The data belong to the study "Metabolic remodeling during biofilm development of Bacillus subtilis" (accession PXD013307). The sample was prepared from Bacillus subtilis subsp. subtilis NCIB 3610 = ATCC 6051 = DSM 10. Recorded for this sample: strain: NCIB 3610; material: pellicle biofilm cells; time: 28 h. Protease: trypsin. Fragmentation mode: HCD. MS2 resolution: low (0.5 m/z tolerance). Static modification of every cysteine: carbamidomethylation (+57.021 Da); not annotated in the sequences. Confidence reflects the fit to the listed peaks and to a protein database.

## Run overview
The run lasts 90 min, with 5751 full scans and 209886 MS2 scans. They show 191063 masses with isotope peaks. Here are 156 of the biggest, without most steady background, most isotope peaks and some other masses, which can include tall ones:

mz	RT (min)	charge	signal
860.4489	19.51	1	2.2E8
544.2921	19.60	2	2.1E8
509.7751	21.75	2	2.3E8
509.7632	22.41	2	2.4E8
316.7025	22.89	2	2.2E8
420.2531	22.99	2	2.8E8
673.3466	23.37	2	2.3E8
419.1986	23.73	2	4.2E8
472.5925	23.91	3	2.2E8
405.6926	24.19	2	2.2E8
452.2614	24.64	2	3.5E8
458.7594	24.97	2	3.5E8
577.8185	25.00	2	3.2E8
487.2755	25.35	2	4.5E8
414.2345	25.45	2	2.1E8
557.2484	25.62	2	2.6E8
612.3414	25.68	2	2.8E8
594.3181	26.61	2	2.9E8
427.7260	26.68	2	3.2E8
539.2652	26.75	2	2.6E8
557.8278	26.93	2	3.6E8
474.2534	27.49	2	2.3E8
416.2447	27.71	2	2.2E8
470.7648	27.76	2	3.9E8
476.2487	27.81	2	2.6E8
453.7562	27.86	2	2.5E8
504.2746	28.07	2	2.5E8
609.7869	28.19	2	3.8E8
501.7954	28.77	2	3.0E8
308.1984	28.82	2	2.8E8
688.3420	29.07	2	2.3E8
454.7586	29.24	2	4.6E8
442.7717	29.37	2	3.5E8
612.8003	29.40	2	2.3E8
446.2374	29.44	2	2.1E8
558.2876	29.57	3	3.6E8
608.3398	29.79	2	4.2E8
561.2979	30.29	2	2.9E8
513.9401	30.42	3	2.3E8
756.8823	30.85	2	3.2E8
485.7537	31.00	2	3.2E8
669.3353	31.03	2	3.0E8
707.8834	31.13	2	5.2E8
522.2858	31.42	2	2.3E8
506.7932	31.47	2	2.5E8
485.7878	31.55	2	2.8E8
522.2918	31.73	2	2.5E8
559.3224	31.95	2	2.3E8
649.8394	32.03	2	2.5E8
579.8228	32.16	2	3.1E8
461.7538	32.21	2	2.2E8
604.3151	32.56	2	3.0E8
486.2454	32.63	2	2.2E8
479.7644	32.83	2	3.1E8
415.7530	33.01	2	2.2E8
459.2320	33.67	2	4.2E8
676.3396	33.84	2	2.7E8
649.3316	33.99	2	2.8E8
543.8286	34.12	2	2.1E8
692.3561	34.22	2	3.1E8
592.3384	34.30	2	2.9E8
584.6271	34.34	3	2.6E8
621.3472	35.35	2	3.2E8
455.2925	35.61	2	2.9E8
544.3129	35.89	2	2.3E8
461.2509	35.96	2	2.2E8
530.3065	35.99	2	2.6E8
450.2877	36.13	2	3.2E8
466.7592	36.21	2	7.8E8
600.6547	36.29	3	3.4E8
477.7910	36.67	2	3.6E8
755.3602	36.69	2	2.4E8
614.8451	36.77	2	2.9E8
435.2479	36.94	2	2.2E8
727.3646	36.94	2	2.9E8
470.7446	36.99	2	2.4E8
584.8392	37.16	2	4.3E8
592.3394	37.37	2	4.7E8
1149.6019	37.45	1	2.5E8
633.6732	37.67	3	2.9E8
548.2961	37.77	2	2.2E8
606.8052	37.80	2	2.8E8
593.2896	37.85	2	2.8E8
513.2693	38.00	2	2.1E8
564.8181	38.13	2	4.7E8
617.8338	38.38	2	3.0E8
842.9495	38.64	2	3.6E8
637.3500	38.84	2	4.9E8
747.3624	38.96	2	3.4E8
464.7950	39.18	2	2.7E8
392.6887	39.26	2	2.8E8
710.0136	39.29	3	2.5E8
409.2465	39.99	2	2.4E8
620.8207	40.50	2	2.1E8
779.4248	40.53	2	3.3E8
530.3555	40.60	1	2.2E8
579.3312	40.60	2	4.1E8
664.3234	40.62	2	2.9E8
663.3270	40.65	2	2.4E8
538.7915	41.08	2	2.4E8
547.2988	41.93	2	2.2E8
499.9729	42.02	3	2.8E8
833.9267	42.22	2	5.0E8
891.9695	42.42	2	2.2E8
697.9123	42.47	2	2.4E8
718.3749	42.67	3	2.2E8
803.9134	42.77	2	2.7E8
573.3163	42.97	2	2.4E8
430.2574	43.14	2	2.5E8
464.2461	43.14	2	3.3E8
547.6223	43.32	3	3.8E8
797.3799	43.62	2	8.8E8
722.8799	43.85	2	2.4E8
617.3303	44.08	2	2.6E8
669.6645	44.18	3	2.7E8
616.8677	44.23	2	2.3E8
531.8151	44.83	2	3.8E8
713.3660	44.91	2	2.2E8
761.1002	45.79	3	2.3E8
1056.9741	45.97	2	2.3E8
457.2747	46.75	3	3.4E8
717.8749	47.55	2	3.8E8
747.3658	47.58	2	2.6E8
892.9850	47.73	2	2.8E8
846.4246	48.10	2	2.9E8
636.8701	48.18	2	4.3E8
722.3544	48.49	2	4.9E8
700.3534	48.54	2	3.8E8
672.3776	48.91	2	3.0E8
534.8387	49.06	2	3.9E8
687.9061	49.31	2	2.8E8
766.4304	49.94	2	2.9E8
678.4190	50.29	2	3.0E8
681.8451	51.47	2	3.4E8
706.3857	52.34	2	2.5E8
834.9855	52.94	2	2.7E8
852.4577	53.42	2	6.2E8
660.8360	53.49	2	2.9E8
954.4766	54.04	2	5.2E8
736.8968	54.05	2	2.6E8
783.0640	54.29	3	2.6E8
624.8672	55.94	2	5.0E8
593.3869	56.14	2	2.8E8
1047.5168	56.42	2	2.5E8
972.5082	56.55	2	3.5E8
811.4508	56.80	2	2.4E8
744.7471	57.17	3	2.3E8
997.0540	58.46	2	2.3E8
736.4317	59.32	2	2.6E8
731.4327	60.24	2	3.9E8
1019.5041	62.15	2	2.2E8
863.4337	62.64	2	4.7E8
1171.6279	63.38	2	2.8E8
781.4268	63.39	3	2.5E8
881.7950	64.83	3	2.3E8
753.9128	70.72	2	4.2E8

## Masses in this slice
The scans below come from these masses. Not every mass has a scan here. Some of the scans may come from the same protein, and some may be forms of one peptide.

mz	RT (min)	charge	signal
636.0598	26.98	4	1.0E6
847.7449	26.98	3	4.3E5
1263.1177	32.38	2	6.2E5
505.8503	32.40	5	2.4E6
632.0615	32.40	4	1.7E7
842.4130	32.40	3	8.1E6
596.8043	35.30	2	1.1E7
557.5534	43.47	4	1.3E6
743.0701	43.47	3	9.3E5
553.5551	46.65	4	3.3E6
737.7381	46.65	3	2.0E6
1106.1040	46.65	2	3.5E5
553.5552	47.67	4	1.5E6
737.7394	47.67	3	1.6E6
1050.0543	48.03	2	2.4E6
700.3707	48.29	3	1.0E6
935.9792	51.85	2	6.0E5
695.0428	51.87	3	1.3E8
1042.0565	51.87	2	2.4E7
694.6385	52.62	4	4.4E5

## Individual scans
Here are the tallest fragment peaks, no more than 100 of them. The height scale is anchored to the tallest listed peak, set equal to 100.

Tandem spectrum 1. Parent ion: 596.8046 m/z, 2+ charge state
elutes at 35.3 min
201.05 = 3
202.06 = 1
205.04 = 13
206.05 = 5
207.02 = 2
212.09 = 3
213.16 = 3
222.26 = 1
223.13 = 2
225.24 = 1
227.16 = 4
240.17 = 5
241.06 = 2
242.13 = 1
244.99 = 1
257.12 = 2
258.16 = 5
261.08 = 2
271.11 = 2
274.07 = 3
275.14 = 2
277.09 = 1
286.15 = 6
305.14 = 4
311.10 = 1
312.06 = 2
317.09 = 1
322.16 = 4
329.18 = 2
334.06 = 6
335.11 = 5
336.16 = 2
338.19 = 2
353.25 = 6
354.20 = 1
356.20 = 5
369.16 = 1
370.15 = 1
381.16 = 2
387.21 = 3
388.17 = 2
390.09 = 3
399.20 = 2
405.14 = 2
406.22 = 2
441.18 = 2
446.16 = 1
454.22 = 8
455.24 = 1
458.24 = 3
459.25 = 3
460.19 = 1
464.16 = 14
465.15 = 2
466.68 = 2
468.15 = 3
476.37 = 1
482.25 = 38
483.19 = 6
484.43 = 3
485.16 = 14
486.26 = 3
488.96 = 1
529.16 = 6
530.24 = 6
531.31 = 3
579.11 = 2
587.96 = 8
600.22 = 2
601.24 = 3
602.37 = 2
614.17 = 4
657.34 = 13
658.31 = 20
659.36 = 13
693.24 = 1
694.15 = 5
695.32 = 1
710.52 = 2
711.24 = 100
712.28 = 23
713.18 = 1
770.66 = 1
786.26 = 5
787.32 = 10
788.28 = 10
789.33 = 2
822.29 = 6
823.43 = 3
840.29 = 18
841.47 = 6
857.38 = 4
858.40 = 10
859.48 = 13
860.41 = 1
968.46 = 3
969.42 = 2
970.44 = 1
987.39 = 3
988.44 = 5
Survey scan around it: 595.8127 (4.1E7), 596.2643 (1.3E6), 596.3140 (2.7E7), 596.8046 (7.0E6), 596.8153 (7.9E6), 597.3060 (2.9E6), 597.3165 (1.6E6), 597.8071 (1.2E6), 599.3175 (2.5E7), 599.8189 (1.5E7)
Suggested sequence: [Gln->pyro-Glu]-QIKEPEYFR 99%
From: Uncharacterized protein YxbB (yxbB, P46326)
Ion assignments: 305.14 is y2-NH3, 322.16 is y2, 353.25 is b3, 354.20 is b3 isotope, 454.22 is a4, 464.16 is b4-H2O, 468.15 is y3-NH3, 482.25 is b4, 483.19 is b4 isotope, 485.16 is y3, 486.26 is y3 isotope, 587.96 is precursor-H2O++, 614.17 is y4, 711.24 is y5, 712.28 is y5 isotope, 822.29 is y6-H2O, 823.43 is y6-H2O isotope, 840.29 is y6, 841.47 is y6 isotope, 968.46 is y7, 969.42 is y7 isotope

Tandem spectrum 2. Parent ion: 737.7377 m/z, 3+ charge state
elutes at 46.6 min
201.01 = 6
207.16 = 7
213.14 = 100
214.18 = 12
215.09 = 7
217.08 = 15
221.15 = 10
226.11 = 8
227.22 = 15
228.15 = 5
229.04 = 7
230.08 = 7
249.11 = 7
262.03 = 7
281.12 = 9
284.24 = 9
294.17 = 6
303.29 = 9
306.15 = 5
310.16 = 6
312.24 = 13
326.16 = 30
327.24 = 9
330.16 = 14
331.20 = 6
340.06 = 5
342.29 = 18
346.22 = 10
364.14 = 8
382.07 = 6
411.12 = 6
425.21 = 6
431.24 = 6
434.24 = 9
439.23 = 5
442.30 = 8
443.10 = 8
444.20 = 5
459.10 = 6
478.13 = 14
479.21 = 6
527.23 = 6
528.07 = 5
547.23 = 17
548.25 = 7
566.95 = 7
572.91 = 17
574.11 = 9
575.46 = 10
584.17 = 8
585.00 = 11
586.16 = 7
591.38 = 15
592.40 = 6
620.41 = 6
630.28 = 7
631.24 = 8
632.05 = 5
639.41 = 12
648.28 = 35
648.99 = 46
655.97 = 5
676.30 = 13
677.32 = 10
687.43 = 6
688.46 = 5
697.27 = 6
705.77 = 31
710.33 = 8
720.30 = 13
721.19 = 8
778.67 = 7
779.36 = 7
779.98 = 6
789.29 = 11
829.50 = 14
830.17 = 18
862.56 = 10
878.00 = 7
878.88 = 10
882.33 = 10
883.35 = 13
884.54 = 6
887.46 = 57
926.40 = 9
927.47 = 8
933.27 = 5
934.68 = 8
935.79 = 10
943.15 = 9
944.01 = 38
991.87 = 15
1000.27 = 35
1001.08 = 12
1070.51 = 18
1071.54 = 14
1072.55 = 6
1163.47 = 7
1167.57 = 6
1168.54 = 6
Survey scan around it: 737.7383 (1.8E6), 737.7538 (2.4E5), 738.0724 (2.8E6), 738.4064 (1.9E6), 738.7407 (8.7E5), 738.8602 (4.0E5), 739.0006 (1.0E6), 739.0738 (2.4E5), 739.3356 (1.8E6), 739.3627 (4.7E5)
Suggested sequence: IVILDTFNPQGSHLEIMRK 99%
From: Uncharacterized protein YxbB (yxbB, P46326)
Ion assignments: 213.14 is b2, 303.29 is y2, 326.16 is b3, 434.24 is y3, 439.23 is b4, 547.23 is y4, 548.25 is y4 isotope, 639.41 is y11-H2O++, 648.28 is y11++, 676.30 is y5, 705.77 is y12++, 789.29 is y6, 829.50 is y14++, 926.40 is y7, 1000.27 is y17++, 1070.51 is y9, 1071.54 is y9 isotope

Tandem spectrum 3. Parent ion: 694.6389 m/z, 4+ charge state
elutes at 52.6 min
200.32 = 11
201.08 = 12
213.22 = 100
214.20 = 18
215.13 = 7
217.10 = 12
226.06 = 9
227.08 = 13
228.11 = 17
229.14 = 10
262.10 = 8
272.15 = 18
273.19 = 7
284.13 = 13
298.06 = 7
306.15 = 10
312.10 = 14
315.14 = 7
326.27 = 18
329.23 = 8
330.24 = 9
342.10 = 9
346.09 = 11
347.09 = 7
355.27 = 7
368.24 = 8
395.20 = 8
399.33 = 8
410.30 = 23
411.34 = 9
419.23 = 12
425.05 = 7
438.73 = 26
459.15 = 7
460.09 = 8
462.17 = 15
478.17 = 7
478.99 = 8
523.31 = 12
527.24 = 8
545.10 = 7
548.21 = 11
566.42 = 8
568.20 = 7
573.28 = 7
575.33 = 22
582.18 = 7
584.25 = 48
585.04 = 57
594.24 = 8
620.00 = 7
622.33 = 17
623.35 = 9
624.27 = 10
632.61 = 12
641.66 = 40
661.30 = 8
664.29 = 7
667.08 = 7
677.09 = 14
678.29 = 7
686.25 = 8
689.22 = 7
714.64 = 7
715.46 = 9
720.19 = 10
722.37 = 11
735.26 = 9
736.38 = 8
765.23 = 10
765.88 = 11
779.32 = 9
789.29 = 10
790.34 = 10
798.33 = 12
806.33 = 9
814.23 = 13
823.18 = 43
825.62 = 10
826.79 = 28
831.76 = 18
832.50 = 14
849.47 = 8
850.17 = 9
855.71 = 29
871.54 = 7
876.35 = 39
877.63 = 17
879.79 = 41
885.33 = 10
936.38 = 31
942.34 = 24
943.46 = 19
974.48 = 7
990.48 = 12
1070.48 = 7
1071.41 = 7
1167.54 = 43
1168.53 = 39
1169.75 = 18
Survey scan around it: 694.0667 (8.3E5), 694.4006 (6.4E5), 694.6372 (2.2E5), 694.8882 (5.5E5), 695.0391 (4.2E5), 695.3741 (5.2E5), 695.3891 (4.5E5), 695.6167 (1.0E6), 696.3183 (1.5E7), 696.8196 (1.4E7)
Suggested sequence: VLAPGGK[Butyryl]IVILDTFNPQGSHLEIMR 65%; anything else 35%
From: Uncharacterized protein YxbB (yxbB, P46326), if the peptide is right
Ion assignments: 213.22 is b2, 284.13 is b3, 306.15 is y2, 419.23 is y3, 548.21 is y4, 566.42 is b11++, 584.25 is y10++, 641.66 is y11++, 661.30 is y5, 798.33 is y6, 806.33 is b8, 823.18 is y14++, 879.79 is y15++, 885.33 is y7, 936.38 is y16++, 942.34 is y8, 1070.48 is y9, 1167.54 is y10, 1168.53 is y10 isotope

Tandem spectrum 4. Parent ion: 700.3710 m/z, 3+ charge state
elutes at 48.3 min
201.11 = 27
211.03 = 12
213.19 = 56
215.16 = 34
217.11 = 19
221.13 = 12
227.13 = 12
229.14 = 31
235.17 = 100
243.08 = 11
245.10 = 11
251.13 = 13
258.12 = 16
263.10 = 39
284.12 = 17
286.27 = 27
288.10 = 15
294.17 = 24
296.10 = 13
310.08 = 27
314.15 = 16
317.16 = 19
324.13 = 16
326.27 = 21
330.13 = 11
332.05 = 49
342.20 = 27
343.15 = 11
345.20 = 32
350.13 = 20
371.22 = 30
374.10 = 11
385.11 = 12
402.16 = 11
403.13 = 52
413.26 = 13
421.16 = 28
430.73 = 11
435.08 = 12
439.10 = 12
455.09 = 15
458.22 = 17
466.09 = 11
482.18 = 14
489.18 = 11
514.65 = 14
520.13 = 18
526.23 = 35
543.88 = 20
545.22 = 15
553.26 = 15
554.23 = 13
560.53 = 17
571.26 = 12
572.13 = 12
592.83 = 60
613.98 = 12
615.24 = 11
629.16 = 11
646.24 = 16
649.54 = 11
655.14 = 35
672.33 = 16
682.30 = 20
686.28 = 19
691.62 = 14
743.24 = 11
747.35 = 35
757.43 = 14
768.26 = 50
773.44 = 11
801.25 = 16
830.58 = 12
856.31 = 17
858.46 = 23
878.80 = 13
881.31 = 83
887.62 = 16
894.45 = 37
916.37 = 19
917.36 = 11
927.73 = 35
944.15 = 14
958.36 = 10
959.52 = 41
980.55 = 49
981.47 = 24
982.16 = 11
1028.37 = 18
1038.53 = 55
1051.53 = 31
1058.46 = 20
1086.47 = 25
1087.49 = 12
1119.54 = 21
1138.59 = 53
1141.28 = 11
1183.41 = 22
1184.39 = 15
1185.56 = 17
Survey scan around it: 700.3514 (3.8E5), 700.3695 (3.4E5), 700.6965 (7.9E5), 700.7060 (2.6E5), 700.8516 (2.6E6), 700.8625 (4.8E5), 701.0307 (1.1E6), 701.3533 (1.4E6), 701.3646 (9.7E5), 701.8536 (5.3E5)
Against scan 2, the neutral mass is about 112.10 Da lighter. The peaks in common include that scan's b2 and b3. Shifted by that mass, divided by the ion's charge: that scan's y4 to 435.08 (y3 here), y9 to 958.36 (y8 here), y12++ to 649.54 (y11++ here), y14++ to 773.44 (y13++ here), y17++ to 944.15 (y16++ here).
Suggested sequence: IVILDTFNPQGSHLEIM[Oxidation]R 99%
From: Uncharacterized protein YxbB (yxbB, P46326)
Ion assignments: 213.19 is b2, 326.27 is b3, 435.08 is y3, 543.88 is y9++, 571.26 is b10++, 649.54 is y11++, 768.26 is b14++, 773.44 is y13++, 887.62 is y15++, 916.37 is b8, 917.36 is b8 isotope, 944.15 is y16++, 958.36 is y8, 1086.47 is y9, 1087.49 is y9 isotope

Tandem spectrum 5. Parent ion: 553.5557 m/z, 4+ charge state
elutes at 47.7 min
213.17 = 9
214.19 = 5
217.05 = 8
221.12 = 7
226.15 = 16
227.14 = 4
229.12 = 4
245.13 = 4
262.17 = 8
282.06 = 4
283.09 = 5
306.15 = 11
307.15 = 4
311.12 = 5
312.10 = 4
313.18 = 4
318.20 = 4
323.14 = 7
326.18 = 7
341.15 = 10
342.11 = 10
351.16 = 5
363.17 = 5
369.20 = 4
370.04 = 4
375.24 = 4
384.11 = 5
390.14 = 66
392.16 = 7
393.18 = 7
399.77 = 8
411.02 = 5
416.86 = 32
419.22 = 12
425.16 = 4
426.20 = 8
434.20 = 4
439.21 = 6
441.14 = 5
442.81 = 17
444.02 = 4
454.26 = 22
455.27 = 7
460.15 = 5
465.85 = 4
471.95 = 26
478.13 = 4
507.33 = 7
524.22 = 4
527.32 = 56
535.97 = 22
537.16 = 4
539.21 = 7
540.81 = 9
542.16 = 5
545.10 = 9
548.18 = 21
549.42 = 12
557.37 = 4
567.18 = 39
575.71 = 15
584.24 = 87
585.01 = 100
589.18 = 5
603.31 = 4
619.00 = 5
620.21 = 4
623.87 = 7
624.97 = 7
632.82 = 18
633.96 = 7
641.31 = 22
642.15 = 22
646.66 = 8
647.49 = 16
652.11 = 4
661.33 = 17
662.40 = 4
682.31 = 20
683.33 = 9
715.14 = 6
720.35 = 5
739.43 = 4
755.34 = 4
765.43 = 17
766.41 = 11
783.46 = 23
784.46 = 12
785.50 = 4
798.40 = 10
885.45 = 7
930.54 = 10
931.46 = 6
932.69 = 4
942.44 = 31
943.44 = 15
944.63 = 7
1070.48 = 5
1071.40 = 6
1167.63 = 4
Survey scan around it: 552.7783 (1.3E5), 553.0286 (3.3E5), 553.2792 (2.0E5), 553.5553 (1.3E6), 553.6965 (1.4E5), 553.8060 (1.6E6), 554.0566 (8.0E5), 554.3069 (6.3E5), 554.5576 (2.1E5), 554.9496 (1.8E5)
Suggested sequence: KIVILDTFNPQGSHLEIMR 99%
From: Uncharacterized protein YxbB (yxbB, P46326)
Ion assignments: 306.15 is y2, 341.15 is b3, 390.14 is y10+++, 419.22 is y3, 454.26 is b4, 455.27 is b4 isotope, 535.97 is y9++, 548.18 is y4, 567.18 is b5, 575.71 is y10-NH3++ or y10-H2O++, 584.24 is y10++, 641.31 is y11++, 661.33 is y5, 662.40 is y5 isotope, 682.31 is b6, 683.33 is b6 isotope, 765.43 is y13++ or b7-H2O, 783.46 is b7, 784.46 is b7 isotope, 798.40 is y6, 885.45 is y7, 930.54 is b8, 931.46 is b8 isotope, 942.44 is y8, 943.44 is y8 isotope, 1070.48 is y9, 1167.63 is y10

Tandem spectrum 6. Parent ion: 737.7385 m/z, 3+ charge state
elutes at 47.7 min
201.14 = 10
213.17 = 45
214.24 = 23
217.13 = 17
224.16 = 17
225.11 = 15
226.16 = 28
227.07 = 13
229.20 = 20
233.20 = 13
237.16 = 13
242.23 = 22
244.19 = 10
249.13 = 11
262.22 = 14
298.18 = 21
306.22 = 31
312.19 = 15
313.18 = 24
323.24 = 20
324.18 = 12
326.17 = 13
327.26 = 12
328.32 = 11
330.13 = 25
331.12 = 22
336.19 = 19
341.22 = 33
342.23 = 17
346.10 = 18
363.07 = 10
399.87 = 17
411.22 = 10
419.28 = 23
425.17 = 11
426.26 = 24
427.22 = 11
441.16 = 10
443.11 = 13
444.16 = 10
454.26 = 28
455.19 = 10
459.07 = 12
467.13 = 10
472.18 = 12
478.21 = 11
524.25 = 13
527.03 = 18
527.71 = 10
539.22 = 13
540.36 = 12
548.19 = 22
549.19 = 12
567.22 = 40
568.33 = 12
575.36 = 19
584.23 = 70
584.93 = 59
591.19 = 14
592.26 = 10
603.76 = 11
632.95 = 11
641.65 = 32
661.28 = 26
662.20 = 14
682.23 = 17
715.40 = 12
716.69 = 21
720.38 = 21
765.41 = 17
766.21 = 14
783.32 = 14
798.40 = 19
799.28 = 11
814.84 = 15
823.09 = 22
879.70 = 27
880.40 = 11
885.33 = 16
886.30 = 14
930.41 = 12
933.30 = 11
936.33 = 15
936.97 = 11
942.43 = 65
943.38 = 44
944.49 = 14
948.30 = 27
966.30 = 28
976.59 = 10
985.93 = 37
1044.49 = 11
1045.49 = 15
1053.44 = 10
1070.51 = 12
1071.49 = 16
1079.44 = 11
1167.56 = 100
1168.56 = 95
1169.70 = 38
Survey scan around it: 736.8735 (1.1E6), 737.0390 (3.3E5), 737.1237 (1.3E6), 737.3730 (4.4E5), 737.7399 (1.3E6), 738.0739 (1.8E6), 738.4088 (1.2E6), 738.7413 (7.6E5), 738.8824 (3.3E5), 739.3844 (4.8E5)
Same neutral mass as scan 5, in a different charge state and at about the same time. Recurring here: scan 5's y5, y6, y7, y8, y9, y10, y10++ and y11++.
Suggested sequence: KIVILDTFNPQGSHLEIMR 99%
From: Uncharacterized protein YxbB (yxbB, P46326)
Ion assignments: 224.16 is b2-H2O, 242.23 is b2, 306.22 is y2, 313.18 is a3, 323.24 is b3-H2O, 341.22 is b3, 419.28 is y3, 454.26 is b4, 455.19 is b4 isotope, 548.19 is y4, 584.23 is y10++, 641.65 is y11++, 661.28 is y5, 662.20 is y5 isotope, 765.41 is y13++ or b7-H2O, 798.40 is y6, 799.28 is y6 isotope, 823.09 is y14++, 885.33 is y7, 942.43 is y8, 943.38 is y8 isotope, 985.93 is y17++, 1044.49 is b9, 1070.51 is y9, 1167.56 is y10

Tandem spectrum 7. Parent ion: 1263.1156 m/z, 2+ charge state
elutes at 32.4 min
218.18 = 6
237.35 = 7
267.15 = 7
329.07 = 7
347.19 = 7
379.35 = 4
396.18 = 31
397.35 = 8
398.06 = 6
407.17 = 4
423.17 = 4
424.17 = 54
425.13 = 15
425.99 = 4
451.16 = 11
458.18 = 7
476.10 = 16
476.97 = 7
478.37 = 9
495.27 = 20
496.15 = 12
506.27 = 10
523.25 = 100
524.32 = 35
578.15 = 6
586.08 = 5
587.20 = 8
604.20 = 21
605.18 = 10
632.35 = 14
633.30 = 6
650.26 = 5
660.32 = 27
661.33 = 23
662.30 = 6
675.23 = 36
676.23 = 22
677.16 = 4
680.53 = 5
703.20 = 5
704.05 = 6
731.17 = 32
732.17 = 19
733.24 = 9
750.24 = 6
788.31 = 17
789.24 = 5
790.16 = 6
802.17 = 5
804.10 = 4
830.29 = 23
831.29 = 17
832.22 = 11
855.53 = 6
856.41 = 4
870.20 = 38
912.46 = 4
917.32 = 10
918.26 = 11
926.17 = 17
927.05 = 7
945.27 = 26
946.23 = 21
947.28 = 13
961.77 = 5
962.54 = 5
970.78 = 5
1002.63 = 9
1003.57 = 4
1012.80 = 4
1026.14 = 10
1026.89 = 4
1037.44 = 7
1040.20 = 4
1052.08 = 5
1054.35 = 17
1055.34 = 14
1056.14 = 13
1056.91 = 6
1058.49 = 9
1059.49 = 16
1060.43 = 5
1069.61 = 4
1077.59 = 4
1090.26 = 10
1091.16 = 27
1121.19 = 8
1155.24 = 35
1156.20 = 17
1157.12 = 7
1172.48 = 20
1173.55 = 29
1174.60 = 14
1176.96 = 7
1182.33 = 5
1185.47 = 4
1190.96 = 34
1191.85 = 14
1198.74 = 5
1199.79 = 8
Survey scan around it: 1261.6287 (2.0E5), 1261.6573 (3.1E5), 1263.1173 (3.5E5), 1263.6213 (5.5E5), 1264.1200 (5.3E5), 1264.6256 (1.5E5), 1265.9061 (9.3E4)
Suggested sequence: TNAHVHAVDINPAMHEIAQEEAK 99%
From: Uncharacterized protein YxbB (yxbB, P46326)
Ion assignments: 218.18 is y2, 329.07 is y3-H2O, 347.19 is y3, 396.18 is a4, 407.17 is b4-NH3, 424.17 is b4, 425.13 is b4 isotope, 458.18 is y4-H2O, 476.10 is y4, 476.97 is y4 isotope, 495.27 is a5, 506.27 is b5-NH3, 523.25 is b5, 524.32 is b5 isotope, 604.20 is y5, 605.18 is y5 isotope, 632.35 is a6, 660.32 is b6, 675.23 is y6, 703.20 is a7, 731.17 is b7, 732.17 is b7 isotope, 788.31 is y7, 789.24 is y7 isotope, 830.29 is b8, 917.32 is y8, 945.27 is b9, 1037.44 is y9-NH3, 1054.35 is y9, 1055.34 is y9 isotope, 1058.49 is b10, 1172.48 is b11, 1185.47 is y10

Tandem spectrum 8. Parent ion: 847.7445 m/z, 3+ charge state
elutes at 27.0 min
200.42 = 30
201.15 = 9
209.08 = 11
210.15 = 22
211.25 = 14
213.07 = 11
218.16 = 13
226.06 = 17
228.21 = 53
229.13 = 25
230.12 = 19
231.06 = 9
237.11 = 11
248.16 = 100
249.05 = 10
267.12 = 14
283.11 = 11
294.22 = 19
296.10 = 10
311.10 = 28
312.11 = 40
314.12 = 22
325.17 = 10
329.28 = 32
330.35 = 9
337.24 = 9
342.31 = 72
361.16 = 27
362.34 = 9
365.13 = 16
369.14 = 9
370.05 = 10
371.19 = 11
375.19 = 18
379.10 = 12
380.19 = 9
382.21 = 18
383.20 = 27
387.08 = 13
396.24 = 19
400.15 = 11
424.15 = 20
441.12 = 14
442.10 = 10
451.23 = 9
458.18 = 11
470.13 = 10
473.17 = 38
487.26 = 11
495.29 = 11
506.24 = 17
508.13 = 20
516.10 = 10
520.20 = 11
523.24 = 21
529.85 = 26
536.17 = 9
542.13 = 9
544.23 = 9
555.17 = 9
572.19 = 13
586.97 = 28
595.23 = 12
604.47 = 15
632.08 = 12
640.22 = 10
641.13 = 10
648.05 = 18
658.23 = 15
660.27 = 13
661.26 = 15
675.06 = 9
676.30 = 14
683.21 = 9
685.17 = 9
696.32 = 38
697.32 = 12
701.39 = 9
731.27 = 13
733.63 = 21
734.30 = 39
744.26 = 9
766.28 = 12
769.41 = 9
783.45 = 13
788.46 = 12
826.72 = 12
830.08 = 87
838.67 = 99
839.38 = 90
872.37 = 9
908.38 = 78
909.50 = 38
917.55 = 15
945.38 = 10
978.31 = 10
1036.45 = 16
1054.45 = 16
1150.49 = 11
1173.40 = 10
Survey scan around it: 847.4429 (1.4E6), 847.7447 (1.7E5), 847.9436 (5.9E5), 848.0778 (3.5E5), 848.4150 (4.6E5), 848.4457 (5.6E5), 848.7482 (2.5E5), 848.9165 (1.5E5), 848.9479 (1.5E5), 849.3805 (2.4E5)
Against scan 7, the neutral mass is about 16.00 Da heavier. Shared peaks include scan 7's b5, b6, b7, b9, y2, y7, y8 and y9.
Suggested sequence: TNAHVHAVDINPAM[Oxidation]HEIAQEEAK 99%
From: Uncharacterized protein YxbB (yxbB, P46326)
Ion assignments: 218.16 is y2, 424.15 is b4, 473.17 is b9++, 506.24 is b5-NH3, 523.24 is b5, 529.85 is b10++, 586.97 is b11++, 660.27 is b6, 731.27 is b7, 744.26 is b14++, 788.46 is y7, 917.55 is y8, 945.38 is b9, 1054.45 is y9

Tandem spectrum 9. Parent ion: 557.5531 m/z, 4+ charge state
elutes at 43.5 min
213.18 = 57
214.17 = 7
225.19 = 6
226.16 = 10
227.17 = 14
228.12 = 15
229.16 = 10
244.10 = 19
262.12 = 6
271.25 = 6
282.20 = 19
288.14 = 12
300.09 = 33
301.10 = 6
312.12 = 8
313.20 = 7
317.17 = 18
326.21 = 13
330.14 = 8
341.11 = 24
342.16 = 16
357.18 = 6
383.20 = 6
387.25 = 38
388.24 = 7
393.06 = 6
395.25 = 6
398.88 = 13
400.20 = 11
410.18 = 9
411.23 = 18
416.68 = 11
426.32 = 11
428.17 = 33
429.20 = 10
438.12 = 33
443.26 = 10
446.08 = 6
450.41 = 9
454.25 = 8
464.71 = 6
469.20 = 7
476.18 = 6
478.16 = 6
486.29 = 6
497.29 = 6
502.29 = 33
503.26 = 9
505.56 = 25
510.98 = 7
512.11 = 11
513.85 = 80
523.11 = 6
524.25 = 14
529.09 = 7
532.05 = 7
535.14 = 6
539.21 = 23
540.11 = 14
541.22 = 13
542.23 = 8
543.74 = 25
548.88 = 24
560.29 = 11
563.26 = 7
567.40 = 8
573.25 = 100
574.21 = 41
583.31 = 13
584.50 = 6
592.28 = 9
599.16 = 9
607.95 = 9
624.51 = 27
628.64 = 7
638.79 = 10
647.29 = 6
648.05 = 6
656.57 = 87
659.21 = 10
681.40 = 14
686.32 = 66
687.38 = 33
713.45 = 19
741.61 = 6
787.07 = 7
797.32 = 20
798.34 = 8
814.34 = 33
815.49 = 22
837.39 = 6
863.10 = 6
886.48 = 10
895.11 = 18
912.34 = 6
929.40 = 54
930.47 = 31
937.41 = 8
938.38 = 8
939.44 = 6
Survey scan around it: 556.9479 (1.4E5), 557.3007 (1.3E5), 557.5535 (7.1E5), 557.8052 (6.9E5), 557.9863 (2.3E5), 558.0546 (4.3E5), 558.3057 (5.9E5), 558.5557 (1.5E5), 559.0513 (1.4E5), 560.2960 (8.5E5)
Against scan 2, this peptide measures about 15.99 Da heavier. Shared peaks include that scan's b2 and b3. Moved by the same mass, divided by the ion's charge: that scan's y3 to 450.41, y4 to 563.26, y11++ to 656.57, y12++ to 713.45, y14++ to 837.39.
Suggested sequence: IVILDTFNPQGSHLEIM[Oxidation]RK 99%
From: Uncharacterized protein YxbB (yxbB, P46326)
Ion assignments: 213.18 is b2, 326.21 is b3, 438.12 is y11+++, 450.41 is y3, 543.74 is y9++, 563.26 is y4, 607.95 is y10++, 656.57 is y11++, 713.45 is y12++, 787.07 is y13++, 837.39 is y14++, 895.11 is y15++

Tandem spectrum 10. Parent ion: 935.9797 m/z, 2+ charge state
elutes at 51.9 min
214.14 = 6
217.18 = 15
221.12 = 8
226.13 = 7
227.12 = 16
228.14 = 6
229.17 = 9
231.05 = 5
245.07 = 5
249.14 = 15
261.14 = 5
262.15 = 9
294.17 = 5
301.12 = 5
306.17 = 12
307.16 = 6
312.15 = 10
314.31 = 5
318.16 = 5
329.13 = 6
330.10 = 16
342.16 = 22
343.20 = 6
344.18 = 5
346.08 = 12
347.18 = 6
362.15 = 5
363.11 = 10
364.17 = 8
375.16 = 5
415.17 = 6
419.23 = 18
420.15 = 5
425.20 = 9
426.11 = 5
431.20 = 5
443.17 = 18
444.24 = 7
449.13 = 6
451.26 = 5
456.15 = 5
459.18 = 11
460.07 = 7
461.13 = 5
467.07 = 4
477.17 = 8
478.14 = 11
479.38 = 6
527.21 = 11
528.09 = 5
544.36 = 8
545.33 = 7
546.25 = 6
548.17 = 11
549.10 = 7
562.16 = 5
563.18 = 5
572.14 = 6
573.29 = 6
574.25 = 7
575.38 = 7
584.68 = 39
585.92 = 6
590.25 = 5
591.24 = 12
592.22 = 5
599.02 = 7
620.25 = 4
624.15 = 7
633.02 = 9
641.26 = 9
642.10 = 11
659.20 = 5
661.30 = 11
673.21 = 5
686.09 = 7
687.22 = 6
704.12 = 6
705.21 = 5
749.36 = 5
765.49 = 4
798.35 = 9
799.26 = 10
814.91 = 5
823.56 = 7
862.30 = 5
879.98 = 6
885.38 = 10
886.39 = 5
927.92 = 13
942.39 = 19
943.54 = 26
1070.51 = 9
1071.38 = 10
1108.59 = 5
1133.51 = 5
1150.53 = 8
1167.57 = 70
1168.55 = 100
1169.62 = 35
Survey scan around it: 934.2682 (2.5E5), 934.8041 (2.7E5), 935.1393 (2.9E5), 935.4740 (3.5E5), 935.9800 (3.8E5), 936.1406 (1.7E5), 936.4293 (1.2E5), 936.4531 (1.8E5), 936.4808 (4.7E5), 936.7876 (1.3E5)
Compared with scan 6, this peptide measures about 340.25 Da lighter. Shared peaks include that scan's y5, y6, y7, y8, y9, y10, y10++ and y11++.
Suggested sequence: ILDTFNPQGSHLEIMR 99%
From: Uncharacterized protein YxbB (yxbB, P46326)
Ion assignments: 227.12 is b2, 306.17 is y2, 342.16 is b3, 415.17 is a4, 419.23 is y3, 420.15 is y3 isotope, 425.20 is b4-H2O, 443.17 is b4, 444.24 is b4 isotope, 548.17 is y4, 584.68 is y10++, 590.25 is b5, 641.26 is y11++, 661.30 is y5, 798.35 is y6, 885.38 is y7, 886.39 is y7 isotope, 942.39 is y8, 1070.51 is y9, 1150.53 is y10-NH3, 1167.57 is y10

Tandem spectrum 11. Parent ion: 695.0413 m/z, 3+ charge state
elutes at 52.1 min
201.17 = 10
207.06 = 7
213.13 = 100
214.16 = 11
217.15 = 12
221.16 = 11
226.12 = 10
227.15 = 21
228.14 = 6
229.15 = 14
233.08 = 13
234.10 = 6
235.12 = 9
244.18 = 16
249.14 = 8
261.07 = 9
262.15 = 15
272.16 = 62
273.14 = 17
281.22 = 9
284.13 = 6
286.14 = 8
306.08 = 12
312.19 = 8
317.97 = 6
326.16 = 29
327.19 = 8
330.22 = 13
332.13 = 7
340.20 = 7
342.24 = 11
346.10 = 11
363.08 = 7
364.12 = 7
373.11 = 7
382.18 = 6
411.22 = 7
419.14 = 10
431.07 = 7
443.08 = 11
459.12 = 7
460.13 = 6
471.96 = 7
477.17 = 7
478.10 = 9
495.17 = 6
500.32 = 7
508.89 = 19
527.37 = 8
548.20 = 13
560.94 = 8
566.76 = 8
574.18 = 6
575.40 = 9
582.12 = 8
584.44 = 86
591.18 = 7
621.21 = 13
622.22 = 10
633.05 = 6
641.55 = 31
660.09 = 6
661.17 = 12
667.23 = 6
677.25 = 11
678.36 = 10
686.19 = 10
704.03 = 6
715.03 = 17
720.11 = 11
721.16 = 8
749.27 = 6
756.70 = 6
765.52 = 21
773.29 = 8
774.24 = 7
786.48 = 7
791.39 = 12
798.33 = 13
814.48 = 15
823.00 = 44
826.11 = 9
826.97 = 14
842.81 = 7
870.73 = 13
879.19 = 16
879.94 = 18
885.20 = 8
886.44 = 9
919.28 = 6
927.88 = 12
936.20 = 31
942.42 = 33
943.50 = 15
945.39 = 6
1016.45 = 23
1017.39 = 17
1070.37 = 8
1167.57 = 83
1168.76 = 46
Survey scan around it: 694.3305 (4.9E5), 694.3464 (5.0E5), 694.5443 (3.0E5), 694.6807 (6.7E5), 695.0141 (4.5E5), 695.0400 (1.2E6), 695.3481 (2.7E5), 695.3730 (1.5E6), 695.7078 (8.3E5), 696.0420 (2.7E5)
Against scan 4, this peptide measures about 15.99 Da lighter. Recurring here: scan 4's b2 and b3. Shifted by that mass, divided by the ion's charge: that scan's y3 to 419.14, y8 to 942.42, y9 to 1070.37, y11++ to 641.55, y13++ to 765.52.
Suggested sequence: IVILDTFNPQGSHLEIMR 99%
From: Uncharacterized protein YxbB (yxbB, P46326)
Ion assignments: 213.13 is b2, 306.08 is y2, 326.16 is b3, 419.14 is y3, 548.20 is y4, 584.44 is y10++, 641.55 is y11++, 661.17 is y5, 715.03 is y12++, 765.52 is y13++, 798.33 is y6, 823.00 is y14++, 936.20 is y16++, 942.42 is y8, 943.50 is y8 isotope, 1070.37 is y9, 1167.57 is y10, 1168.76 is y10 isotope

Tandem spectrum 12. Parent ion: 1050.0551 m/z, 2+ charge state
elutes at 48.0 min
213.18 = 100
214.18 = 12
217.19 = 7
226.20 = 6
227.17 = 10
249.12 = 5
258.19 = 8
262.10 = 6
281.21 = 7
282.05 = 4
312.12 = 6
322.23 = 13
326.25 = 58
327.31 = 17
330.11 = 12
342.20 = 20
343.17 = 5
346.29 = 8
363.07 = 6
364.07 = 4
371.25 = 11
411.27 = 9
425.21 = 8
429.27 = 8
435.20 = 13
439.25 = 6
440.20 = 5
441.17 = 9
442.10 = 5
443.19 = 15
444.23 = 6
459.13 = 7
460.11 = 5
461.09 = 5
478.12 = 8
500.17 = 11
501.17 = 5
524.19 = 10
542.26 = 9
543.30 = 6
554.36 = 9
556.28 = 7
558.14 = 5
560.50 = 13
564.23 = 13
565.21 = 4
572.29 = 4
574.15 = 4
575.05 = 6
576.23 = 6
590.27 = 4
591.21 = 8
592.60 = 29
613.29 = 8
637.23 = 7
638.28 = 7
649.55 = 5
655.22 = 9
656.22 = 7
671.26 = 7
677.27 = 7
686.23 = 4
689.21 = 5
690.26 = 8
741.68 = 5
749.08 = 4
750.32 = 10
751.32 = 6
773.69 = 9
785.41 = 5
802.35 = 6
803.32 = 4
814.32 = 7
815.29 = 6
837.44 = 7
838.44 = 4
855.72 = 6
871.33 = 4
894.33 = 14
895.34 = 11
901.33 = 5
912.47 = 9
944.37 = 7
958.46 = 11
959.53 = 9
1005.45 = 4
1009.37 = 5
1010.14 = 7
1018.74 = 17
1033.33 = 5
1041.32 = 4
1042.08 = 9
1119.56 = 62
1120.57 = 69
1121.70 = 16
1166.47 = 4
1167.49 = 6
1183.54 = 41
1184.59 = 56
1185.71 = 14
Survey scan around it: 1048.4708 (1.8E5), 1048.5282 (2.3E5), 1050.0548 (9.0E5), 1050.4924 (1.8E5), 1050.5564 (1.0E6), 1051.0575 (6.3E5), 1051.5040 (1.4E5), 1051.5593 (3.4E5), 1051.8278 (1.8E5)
Same neutral mass as scan 4, at another charge and at about the same time. Recurring here: that scan's b2, b3, y3 and y8.
Suggested sequence: IVILDTFNPQGSHLEIM[Oxidation]R 99%
From: Uncharacterized protein YxbB (yxbB, P46326)
Ion assignments: 213.18 is b2, 322.23 is y2, 326.25 is b3, 411.27 is a4, 435.20 is y3, 439.25 is b4, 554.36 is b5, 564.23 is y4, 565.21 is y4 isotope, 677.27 is y5, 814.32 is y6, 958.46 is y8, 1183.54 is y10

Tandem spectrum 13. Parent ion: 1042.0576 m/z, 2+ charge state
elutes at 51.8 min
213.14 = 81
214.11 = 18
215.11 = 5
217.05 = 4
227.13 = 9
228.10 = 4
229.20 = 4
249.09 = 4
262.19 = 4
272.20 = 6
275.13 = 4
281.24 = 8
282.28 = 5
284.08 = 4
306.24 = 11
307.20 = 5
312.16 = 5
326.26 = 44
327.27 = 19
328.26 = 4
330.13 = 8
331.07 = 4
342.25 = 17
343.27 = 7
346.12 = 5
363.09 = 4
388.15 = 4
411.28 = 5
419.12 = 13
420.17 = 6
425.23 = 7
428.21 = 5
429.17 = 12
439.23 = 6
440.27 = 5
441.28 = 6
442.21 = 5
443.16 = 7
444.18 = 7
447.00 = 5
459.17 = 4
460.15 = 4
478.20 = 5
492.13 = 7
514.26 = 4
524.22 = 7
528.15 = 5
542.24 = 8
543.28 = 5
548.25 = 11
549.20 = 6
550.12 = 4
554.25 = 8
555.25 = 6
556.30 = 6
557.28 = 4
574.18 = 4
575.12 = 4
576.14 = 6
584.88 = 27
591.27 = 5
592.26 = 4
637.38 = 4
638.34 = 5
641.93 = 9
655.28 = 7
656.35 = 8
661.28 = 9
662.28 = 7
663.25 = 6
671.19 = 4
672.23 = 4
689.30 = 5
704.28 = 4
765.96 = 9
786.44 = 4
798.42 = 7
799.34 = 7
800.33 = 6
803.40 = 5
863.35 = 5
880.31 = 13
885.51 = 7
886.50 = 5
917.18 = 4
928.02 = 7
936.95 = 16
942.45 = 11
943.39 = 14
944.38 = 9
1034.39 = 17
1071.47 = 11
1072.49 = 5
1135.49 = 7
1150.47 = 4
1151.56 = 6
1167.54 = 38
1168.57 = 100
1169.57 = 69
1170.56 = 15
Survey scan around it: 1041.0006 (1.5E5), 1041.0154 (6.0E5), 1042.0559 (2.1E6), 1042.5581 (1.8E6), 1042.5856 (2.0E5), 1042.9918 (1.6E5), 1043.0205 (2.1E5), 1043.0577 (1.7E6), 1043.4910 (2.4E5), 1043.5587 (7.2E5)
Same neutral mass as scan 11, at another charge and at about the same time. Recurring here: that scan's b3, y2, y3, y4, y5, y6, y8 and y10.
Suggested sequence: IVILDTFNPQGSHLEIMR 99%
From: Uncharacterized protein YxbB (yxbB, P46326)
Ion assignments: 213.14 is b2, 306.24 is y2, 326.26 is b3, 411.28 is a4, 419.12 is y3, 439.23 is b4, 548.25 is y4, 554.25 is b5, 637.38 is b6-H2O, 655.28 is b6, 661.28 is y5, 798.42 is y6, 885.51 is y7, 942.45 is y8, 1167.54 is y10

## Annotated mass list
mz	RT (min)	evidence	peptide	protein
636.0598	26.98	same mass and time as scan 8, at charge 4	TNAHVHAVDINPAM[Oxidation]HEIAQEEAK	yxbB
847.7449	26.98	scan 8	TNAHVHAVDINPAM[Oxidation]HEIAQEEAK	yxbB
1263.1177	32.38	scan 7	TNAHVHAVDINPAMHEIAQEEAK	yxbB
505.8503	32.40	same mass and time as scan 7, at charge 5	TNAHVHAVDINPAMHEIAQEEAK	yxbB
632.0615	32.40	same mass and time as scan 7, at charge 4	TNAHVHAVDINPAMHEIAQEEAK	yxbB
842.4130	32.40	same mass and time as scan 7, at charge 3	TNAHVHAVDINPAMHEIAQEEAK	yxbB
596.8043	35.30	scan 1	[Gln->pyro-Glu]-QIKEPEYFR	yxbB
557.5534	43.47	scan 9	IVILDTFNPQGSHLEIM[Oxidation]RK	yxbB
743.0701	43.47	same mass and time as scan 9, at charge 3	IVILDTFNPQGSHLEIM[Oxidation]RK	yxbB
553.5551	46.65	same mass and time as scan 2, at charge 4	IVILDTFNPQGSHLEIMRK	yxbB
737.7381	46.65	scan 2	IVILDTFNPQGSHLEIMRK	yxbB
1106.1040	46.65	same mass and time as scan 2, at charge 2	IVILDTFNPQGSHLEIMRK	yxbB
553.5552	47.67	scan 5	KIVILDTFNPQGSHLEIMR	yxbB
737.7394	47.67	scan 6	KIVILDTFNPQGSHLEIMR	yxbB
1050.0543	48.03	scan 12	IVILDTFNPQGSHLEIM[Oxidation]R	yxbB
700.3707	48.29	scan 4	IVILDTFNPQGSHLEIM[Oxidation]R	yxbB
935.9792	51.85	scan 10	ILDTFNPQGSHLEIMR	yxbB
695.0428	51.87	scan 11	IVILDTFNPQGSHLEIMR	yxbB
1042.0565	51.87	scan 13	IVILDTFNPQGSHLEIMR	yxbB
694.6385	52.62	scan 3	VLAPGGK[Butyryl]IVILDTFNPQGSHLEIMR (uncertain)	yxbB, if the peptide is right

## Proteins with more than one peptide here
- Scans 1, 2, 4, 5, 6, 7, 8, 9, 10, 11, 12 and 13: 6 peptides of Uncharacterized protein YxbB (yxbB, P46326). These scans cover residues 58-80 and 136-164 of its 244 residues. Scan 3 may belong here too.